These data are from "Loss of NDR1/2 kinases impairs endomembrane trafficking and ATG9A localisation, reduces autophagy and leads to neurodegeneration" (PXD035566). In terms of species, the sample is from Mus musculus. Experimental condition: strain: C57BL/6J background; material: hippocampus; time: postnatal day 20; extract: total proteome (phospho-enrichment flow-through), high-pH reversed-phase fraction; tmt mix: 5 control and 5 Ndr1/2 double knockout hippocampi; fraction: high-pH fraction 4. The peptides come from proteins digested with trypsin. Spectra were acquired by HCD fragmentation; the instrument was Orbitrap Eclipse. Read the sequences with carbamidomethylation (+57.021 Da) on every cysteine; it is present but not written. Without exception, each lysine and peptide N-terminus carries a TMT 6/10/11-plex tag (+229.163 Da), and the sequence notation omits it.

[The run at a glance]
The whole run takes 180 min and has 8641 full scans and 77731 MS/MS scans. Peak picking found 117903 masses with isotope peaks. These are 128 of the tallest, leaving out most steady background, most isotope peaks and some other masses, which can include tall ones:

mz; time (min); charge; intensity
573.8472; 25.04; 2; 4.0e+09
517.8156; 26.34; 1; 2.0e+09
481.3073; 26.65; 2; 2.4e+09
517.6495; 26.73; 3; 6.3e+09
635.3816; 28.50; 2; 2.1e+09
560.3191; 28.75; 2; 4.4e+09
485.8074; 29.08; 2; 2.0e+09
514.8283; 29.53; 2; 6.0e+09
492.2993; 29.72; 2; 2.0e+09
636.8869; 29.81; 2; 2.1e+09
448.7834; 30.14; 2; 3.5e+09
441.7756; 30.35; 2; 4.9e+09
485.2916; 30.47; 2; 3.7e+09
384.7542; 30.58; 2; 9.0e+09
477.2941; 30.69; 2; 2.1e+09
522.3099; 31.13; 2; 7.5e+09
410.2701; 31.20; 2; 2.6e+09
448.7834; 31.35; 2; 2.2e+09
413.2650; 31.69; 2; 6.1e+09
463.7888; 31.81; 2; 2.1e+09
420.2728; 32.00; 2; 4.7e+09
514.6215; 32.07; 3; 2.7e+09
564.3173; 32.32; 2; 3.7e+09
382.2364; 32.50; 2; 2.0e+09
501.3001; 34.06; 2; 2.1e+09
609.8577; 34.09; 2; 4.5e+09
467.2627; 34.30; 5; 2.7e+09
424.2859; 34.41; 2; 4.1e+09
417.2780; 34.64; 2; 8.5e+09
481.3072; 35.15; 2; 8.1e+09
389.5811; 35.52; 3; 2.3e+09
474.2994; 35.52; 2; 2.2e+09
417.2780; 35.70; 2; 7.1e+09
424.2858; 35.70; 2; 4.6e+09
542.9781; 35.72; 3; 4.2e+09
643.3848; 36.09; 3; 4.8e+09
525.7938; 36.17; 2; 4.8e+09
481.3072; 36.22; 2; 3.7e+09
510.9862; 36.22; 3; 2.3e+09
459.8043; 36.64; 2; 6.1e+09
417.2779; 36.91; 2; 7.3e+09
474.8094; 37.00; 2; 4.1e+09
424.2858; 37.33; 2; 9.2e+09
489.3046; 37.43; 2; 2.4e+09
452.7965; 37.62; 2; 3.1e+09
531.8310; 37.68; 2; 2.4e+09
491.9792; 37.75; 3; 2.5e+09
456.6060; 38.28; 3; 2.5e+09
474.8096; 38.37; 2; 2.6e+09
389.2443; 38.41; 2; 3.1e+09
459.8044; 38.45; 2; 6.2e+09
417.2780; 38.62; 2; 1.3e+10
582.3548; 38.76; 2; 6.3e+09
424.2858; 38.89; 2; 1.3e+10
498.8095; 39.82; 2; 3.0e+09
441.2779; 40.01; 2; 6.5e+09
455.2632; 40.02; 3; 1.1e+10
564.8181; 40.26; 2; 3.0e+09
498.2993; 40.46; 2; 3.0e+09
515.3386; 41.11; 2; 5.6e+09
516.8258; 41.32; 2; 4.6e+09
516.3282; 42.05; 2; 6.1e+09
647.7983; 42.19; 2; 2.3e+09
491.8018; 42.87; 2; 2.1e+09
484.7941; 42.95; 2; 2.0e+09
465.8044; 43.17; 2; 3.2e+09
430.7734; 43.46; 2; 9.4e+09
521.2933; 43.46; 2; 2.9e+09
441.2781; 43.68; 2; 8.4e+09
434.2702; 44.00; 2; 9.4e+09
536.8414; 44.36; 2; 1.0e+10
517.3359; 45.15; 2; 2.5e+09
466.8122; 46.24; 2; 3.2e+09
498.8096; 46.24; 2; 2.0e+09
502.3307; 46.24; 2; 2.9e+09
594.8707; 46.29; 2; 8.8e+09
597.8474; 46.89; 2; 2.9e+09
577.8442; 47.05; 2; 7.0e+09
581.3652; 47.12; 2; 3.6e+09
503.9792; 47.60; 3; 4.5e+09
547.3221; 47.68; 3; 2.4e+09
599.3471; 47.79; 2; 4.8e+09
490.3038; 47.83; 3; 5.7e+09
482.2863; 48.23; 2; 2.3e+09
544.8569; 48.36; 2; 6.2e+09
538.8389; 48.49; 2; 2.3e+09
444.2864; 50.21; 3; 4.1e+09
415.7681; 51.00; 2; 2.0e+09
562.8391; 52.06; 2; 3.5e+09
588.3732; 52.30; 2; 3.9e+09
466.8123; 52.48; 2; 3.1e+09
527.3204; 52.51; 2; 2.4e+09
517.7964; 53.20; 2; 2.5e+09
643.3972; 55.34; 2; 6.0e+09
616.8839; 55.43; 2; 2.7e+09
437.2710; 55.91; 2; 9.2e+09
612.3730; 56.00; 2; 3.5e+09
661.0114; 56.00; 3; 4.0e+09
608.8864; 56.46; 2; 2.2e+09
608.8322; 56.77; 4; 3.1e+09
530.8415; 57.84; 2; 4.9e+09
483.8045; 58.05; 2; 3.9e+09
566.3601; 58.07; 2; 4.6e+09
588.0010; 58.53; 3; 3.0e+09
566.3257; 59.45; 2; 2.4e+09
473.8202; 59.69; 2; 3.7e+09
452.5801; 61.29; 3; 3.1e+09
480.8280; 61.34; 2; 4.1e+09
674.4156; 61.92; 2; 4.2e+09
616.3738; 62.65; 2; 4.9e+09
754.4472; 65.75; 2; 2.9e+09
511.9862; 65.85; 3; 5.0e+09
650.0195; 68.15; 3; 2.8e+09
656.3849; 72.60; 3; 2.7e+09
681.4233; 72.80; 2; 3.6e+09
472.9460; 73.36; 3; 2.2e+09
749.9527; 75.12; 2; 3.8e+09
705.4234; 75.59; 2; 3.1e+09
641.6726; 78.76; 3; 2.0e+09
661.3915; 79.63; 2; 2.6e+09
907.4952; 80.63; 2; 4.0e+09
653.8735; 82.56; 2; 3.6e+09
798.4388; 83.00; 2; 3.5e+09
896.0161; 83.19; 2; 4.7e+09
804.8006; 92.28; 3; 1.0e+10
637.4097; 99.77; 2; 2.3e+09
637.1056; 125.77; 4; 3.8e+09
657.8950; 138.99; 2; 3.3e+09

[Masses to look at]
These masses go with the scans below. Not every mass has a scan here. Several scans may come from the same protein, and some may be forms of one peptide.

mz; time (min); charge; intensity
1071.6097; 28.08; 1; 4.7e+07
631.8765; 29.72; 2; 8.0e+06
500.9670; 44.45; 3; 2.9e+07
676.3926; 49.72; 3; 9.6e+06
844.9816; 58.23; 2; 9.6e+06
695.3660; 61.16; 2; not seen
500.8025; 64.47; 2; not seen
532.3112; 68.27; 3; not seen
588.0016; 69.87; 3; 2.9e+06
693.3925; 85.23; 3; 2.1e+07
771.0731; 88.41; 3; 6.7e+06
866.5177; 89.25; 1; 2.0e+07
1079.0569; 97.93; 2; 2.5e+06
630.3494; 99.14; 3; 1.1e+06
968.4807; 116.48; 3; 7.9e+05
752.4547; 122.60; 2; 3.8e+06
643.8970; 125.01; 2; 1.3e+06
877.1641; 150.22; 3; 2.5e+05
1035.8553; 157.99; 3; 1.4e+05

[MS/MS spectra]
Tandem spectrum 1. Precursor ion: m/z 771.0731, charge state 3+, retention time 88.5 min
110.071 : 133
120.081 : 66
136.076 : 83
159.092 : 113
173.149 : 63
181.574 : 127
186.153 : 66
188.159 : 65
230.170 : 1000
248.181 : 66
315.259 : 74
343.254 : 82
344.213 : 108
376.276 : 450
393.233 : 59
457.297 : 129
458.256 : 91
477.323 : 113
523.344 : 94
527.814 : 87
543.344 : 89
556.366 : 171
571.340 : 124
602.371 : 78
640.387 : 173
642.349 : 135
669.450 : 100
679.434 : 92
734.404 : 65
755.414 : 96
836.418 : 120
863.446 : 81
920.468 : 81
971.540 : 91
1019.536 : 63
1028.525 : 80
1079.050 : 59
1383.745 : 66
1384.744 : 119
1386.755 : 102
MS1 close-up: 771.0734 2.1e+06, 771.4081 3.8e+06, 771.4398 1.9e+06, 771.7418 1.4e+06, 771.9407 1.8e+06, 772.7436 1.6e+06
Interpretation: LNVIRNDNDSWDYTK
Reliability: 0.99
Other possibilities: nothing close
Matched peaks:
Imm-Y: 136.076
Imm-W: 159.092
whole tag: 230.170
a1: 315.259
b1: 343.254
y1: 376.276
b2: 457.297
y2: 477.323
b7++: 527.814
b3: 556.366
y3: 640.387
b9++: 642.349
b4: 669.450
y4: 755.414
b12++: 836.418
y6: 1028.525

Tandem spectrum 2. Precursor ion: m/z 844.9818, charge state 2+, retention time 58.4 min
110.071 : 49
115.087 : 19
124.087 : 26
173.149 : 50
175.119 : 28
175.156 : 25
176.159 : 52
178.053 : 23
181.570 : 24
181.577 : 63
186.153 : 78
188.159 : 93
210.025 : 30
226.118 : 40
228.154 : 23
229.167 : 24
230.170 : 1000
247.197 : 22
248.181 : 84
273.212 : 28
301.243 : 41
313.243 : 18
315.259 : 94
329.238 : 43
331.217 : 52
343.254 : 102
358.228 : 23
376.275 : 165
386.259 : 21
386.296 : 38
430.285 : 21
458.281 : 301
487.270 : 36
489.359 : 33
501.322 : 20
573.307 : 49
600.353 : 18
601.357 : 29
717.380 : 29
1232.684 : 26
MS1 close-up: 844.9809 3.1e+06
Interpretation: LDPQTNSSQIK
Reliability: 0.90
Other possibilities: nothing close
Matched peaks:
whole tag: 230.170
a1: 315.259
b1: 343.254
y1: 376.275
a2: 430.285
b2: 458.281
y2: 489.359

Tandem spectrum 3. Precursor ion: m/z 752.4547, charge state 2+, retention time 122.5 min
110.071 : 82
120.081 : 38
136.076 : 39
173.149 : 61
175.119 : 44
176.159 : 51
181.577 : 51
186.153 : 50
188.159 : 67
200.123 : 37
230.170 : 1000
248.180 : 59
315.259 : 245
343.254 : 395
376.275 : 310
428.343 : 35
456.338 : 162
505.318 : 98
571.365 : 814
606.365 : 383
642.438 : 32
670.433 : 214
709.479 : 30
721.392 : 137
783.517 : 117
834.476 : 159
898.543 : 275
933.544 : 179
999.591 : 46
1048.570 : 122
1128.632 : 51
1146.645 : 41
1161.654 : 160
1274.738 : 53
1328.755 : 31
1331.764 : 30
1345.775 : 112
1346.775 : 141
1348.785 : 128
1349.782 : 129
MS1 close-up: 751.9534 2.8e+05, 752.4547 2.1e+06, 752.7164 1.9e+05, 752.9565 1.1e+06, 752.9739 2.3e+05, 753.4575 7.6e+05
Interpretation: LLDVLDTEK
Reliability: 0.99
Other possibilities: nothing close
Matched peaks:
whole tag: 230.170
a1: 315.259
b1: 343.254
y1: 376.275
a2: 428.343
b2: 456.338
y2: 505.318
b3: 571.365
y3: 606.365
a4: 642.438
b4: 670.433
y4: 721.392
b5: 783.517
y5: 834.476
b6: 898.543
y6: 933.544
b7: 999.591
y7: 1048.570
b8: 1128.632
y8: 1161.654

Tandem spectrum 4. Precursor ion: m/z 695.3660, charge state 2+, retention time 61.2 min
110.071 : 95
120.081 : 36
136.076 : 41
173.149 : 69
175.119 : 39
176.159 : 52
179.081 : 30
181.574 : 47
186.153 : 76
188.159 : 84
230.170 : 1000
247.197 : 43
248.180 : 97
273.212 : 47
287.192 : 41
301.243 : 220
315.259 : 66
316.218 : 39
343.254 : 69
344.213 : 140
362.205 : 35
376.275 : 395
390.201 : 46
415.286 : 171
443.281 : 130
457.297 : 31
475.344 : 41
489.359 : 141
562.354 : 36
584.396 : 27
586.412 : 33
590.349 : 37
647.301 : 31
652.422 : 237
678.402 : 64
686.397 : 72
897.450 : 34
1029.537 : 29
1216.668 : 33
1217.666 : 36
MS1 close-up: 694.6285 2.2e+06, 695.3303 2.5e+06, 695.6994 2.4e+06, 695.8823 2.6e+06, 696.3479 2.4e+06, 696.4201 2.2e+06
Interpretation: CAEGYGFK
Reliability: 0.90
Other possibilities: nothing close
Matched peaks:
Imm-F: 120.081
Imm-Y: 136.076
whole tag: 230.170
a1: 362.205
y1: 376.275
b1: 390.201
y3-H2O: 562.354
b4: 647.301

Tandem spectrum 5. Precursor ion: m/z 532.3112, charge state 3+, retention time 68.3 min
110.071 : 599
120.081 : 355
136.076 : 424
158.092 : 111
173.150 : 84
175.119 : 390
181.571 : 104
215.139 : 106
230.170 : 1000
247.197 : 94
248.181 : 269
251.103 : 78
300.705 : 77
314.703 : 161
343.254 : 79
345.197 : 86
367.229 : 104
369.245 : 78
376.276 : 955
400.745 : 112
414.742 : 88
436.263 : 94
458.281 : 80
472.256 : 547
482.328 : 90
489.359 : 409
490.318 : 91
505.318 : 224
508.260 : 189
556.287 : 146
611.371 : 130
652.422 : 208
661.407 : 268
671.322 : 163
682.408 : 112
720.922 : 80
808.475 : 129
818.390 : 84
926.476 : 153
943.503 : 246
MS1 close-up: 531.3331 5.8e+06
Interpretation: RLEAEDYLK
Reliability: 0.99
Other possibilities: nothing close
Matched peaks:
Imm-Y: 136.076
whole tag: 230.170
b3++: 314.703
y1: 376.276
b5++: 414.742
b6++: 472.256
b2-NH3: 482.328
y2: 489.359
b3-NH3: 611.371
y3: 652.422
b4-NH3: 682.408
b6-NH3: 926.476
b6: 943.503

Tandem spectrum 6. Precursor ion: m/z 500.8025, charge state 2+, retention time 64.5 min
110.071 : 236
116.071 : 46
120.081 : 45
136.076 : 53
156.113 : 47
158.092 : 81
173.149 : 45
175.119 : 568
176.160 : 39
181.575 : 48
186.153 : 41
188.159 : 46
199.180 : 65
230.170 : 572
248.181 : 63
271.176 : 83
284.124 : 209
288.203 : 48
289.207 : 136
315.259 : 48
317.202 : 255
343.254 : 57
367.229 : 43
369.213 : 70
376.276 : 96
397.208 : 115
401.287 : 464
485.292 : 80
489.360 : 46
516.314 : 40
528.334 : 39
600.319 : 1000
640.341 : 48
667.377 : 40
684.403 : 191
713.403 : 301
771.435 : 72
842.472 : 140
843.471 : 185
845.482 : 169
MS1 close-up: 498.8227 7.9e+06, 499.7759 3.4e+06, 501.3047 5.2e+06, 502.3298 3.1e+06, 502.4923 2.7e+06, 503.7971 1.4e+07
Interpretation: SPADLIR
Reliability: 0.95
Other possibilities: nothing close
Matched peaks:
y1-NH3: 158.092
y1: 175.119
whole tag: 230.170
y2-NH3: 271.176
int PAD: 284.124
y2: 288.203
a1: 289.207
b1: 317.202
int PADL: 397.208
y3: 401.287
b3: 485.292
y4: 516.314
b4: 600.319
y6-NH3: 667.377
y6: 684.403
b5: 713.403

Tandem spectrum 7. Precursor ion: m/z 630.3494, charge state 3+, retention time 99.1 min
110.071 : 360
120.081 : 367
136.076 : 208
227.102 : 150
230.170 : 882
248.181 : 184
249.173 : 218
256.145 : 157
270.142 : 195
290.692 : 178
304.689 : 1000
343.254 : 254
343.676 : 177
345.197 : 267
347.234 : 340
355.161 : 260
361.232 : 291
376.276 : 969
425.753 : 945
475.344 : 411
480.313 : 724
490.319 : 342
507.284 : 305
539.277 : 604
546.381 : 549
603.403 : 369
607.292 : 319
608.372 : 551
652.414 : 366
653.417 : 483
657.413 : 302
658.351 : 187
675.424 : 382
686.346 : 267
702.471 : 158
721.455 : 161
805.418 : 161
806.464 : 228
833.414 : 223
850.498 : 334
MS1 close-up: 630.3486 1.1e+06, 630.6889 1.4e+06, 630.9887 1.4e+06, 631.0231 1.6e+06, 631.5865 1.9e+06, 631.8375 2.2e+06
Interpretation: N[Deamidated]GHFFPEQVLNK
Reliability: 0.99
Other possibilities: nothing close
Matched peaks:
Imm-H: 110.071
Imm-F: 120.081
whole tag: 230.170
b3++: 270.142
b4++: 343.676
b1: 345.197
int PEQ: 355.161
y1: 376.276
y2: 490.319
b3: 539.277
y3: 603.403
a4: 658.351
b4: 686.346
y4: 702.471
a5: 805.418
b5: 833.414

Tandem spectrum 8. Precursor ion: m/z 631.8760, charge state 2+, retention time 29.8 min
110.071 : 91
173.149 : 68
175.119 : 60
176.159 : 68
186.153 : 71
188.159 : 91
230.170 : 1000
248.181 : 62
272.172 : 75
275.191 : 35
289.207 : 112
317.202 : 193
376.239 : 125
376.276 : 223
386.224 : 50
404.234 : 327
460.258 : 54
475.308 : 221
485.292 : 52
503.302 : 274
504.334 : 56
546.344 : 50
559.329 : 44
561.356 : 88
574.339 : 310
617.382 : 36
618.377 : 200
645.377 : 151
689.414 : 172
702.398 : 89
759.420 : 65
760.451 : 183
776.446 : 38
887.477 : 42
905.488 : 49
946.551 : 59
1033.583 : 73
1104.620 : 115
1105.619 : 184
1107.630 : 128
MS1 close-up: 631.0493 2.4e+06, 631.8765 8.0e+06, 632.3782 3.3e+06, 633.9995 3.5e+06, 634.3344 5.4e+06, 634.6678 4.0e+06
Interpretation: SSVAAGGQK
Reliability: 0.99
Other possibilities: nothing close
Matched peaks:
whole tag: 230.170
a1: 289.207
b1: 317.202
a2: 376.239
y1: 376.276
b2-H2O: 386.224
b2: 404.234
a3: 475.308
b3-H2O: 485.292
b3: 503.302
y2: 504.334
a4: 546.344
y3: 561.356
b4: 574.339
a5: 617.382
y4: 618.377
b5: 645.377
y5: 689.414
b6: 702.398
b7: 759.420
y6: 760.451
b8: 887.477
y8: 946.551

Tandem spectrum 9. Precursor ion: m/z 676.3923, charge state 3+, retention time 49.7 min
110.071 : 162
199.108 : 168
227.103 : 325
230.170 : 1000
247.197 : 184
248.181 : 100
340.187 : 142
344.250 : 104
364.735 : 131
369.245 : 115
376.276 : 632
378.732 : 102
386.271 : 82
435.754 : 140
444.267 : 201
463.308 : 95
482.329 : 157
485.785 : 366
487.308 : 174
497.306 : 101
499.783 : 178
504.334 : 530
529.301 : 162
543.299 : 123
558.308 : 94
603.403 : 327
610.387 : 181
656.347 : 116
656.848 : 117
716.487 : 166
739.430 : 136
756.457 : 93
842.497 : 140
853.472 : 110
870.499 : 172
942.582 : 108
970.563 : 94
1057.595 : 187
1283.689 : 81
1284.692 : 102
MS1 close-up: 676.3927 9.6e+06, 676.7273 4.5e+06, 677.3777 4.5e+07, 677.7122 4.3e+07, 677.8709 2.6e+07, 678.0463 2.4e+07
Interpretation: RLQENQSPELVQK
Reliability: 0.99
Other possibilities: nothing close
Matched peaks:
int PE-CO: 199.108
int PE: 227.103
whole tag: 230.170
int PEL: 340.187
y1: 376.276
b4++: 378.732
b1: 386.271
b5++: 435.754
b2-NH3: 482.329
y2-NH3: 487.308
b6++: 499.783
y2: 504.334
b7++: 543.299
y3: 603.403
b3-NH3: 610.387
b9++: 656.347
b9++ isotope: 656.848
y4: 716.487
b4-NH3: 739.430
b4: 756.457
b5-NH3: 853.472
b5: 870.499
y6: 942.582

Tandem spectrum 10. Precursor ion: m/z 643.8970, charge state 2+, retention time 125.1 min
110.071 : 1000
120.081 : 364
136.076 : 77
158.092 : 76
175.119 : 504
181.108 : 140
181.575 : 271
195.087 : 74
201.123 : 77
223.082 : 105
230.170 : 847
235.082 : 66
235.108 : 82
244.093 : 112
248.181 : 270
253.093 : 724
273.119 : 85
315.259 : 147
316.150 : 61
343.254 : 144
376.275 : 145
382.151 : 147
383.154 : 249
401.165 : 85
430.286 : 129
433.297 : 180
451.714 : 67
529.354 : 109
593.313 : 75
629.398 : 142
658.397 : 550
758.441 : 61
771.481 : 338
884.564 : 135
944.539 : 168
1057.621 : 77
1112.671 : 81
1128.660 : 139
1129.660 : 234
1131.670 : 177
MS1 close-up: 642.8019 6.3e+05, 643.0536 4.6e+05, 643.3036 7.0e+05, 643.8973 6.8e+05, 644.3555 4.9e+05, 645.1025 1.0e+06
Interpretation: LSVEILLDR
Reliability: 0.99
Other possibilities: nothing close
Matched peaks:
y1-NH3: 158.092
y1: 175.119
whole tag: 230.170
y2-NH3: 273.119
a1: 315.259
int SVE: 316.150
b1: 343.254
b2: 430.286
b3: 529.354
y5: 629.398
b4: 658.397
y6: 758.441
b5: 771.481
b6: 884.564
y8: 944.539
b8: 1112.671

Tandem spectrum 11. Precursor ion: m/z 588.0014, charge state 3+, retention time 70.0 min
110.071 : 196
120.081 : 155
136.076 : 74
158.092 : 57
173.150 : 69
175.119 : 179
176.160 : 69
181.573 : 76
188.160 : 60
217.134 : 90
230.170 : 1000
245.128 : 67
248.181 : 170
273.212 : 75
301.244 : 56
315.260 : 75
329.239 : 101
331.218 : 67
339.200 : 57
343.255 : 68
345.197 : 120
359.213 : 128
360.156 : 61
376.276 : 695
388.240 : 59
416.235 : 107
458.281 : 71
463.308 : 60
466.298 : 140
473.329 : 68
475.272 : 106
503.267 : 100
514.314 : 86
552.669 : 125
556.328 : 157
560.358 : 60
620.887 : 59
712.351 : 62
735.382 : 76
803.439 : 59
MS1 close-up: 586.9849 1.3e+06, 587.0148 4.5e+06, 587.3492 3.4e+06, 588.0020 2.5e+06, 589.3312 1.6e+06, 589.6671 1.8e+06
Interpretation: DIKPDSLCLSR
Reliability: 0.65
Other possibilities: nothing close
Matched peaks:
y1-NH3: 158.092
y1: 175.119
whole tag: 230.170
b1: 345.197
b2: 458.281
b5++: 514.314
y6: 735.382

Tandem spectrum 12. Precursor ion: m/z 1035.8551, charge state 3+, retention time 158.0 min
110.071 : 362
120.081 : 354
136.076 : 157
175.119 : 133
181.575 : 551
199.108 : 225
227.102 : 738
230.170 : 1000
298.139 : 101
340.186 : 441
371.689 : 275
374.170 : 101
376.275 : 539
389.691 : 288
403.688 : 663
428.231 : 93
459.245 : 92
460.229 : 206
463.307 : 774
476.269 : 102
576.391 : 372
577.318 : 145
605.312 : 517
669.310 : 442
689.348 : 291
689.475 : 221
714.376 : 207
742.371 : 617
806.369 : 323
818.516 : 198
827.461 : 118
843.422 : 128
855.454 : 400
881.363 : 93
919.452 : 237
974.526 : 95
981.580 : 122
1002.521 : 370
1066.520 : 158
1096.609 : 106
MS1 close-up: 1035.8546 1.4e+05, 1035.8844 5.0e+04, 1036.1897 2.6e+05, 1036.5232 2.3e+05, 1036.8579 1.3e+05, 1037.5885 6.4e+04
Interpretation: M[Oxidation]YEHLFPELVDDFQDYELISK
Reliability: 0.99
Other possibilities: nothing close
Matched peaks:
Imm-H: 110.071
Imm-F: 120.081
Imm-Y: 136.076
int PE-CO: 199.108
int PE: 227.102
whole tag: 230.170
int PEL: 340.186
int FPE: 374.170
y1: 376.275
b4++: 403.688
b5++: 460.229
y2: 463.307
b2-CH4SO: 476.269
y3: 576.391
b3-CH4SO: 605.312
b3: 669.310
y4: 689.475
b4-CH4SO: 742.371
b4: 806.369
y5: 818.516
b5-CH4SO: 855.454
b5: 919.452
y6: 981.580
b6-CH4SO: 1002.521
b6: 1066.520
y7: 1096.609

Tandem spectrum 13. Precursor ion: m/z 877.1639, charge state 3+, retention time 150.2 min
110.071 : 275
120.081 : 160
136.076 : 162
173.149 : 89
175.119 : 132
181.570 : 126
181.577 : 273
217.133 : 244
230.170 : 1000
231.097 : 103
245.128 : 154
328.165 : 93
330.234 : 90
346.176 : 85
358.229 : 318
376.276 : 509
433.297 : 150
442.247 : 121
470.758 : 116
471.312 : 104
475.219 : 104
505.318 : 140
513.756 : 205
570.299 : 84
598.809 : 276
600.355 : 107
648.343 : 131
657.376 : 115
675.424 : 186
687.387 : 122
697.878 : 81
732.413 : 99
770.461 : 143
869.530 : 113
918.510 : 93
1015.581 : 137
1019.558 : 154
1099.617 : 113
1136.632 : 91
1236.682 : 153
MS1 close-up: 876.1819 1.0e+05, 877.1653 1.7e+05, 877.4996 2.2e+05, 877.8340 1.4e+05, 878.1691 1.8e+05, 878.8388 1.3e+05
Interpretation: QIEGLVTEVLEREGLTAEGK
Reliability: 0.90
Other possibilities: nothing close
Matched peaks:
whole tag: 230.170
a1: 330.234
b1: 358.229
y1: 376.276
y2: 433.297
b2: 471.312
b3: 600.355
b4: 657.376
b5: 770.461
b6: 869.530
b8: 1099.617
y19++: 1136.632

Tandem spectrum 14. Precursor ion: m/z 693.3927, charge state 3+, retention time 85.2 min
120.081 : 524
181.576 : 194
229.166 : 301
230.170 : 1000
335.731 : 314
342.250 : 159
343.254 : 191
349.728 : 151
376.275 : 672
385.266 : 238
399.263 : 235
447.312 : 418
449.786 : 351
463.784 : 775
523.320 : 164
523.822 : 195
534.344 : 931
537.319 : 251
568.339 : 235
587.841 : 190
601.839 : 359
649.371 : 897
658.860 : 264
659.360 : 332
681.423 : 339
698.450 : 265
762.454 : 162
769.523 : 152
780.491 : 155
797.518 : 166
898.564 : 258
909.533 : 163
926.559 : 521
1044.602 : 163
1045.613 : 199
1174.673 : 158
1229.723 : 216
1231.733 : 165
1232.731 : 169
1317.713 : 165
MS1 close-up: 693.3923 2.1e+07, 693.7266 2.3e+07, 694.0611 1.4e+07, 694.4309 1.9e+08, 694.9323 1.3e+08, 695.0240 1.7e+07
Interpretation: RQALVEFENIDSAK
Reliability: 0.99
Other possibilities: nothing close
Matched peaks:
Imm-F: 120.081
whole tag: 230.170
b4++: 349.728
y1: 376.275
b5++: 399.263
y2: 447.312
b6++: 463.784
y3: 534.344
b7++: 537.319
b3-NH3: 568.339
b8++: 601.839
y4: 649.371
b9++: 658.860
b9++ isotope: 659.360
b4-NH3: 681.423
b4: 698.450
y5: 762.454
a5: 769.523
b5-NH3: 780.491
b5: 797.518
a6: 898.564
b6-NH3: 909.533
b6: 926.559

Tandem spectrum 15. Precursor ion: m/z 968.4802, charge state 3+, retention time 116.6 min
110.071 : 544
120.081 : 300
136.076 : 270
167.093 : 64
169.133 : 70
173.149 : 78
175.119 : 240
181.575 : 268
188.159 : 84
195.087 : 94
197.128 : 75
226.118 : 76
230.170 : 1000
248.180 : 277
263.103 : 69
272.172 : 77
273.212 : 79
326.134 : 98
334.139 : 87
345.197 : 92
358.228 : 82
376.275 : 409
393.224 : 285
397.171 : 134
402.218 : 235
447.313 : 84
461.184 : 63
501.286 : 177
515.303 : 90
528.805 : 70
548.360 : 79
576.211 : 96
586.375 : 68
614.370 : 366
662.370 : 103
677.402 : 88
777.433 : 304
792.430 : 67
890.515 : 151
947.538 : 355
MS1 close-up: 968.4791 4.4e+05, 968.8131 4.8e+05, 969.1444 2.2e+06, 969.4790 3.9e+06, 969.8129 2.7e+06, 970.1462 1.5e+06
Interpretation: GDVLYLGHYQSSFNWDDETAK
Reliability: 0.99
Other possibilities: nothing close
Matched peaks:
Imm-H: 110.071
Imm-F: 120.081
Imm-Y: 136.076
int GH-CO: 167.093
int GH: 195.087
whole tag: 230.170
y1: 376.275
b2: 402.218
y2: 447.313
b3: 501.286
y3: 548.360
a4: 586.375
b4: 614.370
y4: 677.402
b5: 777.433
y5: 792.430
b6: 890.515
b7: 947.538

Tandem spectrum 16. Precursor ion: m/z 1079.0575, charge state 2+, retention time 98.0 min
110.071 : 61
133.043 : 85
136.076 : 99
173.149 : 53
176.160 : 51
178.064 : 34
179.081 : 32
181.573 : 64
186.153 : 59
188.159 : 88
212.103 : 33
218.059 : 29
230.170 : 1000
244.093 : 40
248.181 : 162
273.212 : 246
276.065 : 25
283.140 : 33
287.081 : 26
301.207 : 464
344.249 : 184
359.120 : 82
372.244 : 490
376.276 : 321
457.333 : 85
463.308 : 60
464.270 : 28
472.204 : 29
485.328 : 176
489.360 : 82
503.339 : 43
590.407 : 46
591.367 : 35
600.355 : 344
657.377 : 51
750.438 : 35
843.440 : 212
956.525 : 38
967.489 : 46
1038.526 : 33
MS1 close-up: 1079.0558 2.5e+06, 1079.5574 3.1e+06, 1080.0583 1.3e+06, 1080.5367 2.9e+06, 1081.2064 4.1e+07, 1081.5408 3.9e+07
Interpretation: AALN[Deamidated]GADIYAGCCTLK
Reliability: 0.99
Other possibilities: nothing close
Matched peaks:
Imm-C(cam): 133.043
Imm-Y: 136.076
int GC: 218.059
whole tag: 230.170
int N[Deamidated]GA: 244.093
a1: 273.212
b1: 301.207
a2: 344.249
int N[Deamidated]GAD: 359.120
b2: 372.244
y1: 376.276
a3: 457.333
b3: 485.328
y2: 489.360
y3: 590.407
b4: 600.355
b5: 657.377
y4: 750.438
b7: 843.440
b8: 956.525
y6: 967.489
y7: 1038.526

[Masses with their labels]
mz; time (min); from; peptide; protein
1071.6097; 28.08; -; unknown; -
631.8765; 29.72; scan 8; SSVAAGGQK; Agtpbp1
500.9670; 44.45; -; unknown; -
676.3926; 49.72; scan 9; RLQENQSPELVQK; Os9
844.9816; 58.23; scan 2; LDPQTNSSQIK; Ptprm (or a close relative)
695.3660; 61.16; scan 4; CAEGYGFK; Ptprm
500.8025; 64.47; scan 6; SPADLIR; Os9
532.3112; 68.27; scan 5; RLEAEDYLK; Pik3r4
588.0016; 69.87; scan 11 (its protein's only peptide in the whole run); DIKPDSLCLSR (uncertain); Cdh12, if the peptide is right (rests on one peptide)
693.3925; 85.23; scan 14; RQALVEFENIDSAK; Hnrnpll
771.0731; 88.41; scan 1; LNVIRNDNDSWDYTK; Hnrnpll
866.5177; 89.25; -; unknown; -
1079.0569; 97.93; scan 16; AALN[Deamidated]GADIYAGCCTLK; Hnrnpll
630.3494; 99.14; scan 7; N[Deamidated]GHFFPEQVLNK; Pik3r4
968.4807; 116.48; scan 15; GDVLYLGHYQSSFNWDDETAK; Os9
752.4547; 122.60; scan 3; LLDVLDTEK; Ccdc91
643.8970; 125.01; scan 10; LSVEILLDR; Pik3r4
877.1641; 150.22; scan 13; QIEGLVTEVLEREGLTAEGK; Os9
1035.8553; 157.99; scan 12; M[Oxidation]YEHLFPELVDDFQDYELISK; Agtpbp1

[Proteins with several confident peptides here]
- Scans 1, 14 and 16: 3 peptides of Heterogeneous nuclear ribonucleoprotein L-like (Hnrnpll, Q921F4). These scans cover residues 161-174, 272-287 and 296-310 of its 591 residues.
- Scans 2 and 4: 2 peptides of Receptor-type tyrosine-protein phosphatase mu (Ptprm, P28828). These scans cover residues 894-901 and 1177-1187 of its 1452 residues. 1 of the peptides could also come from a close relative.
- Scans 5, 7 and 10: 3 peptides of Phosphoinositide 3-kinase regulatory subunit 4 (Pik3r4, Q8VD65). These scans cover residues 269-280, 301-309 and 409-417 of its 1358 residues.
- Scans 6, 9, 13 and 15: 4 peptides of Protein OS-9 (Os9, Q8K2C7). These scans cover residues 140-160, 360-366, 508-520 and 576-595 of its 672 residues.
- Scans 8 and 12: 2 peptides of Cytosolic carboxypeptidase 1 (Agtpbp1, Q641K1). These scans cover residues 421-441 and 806-814 of its 1218 residues.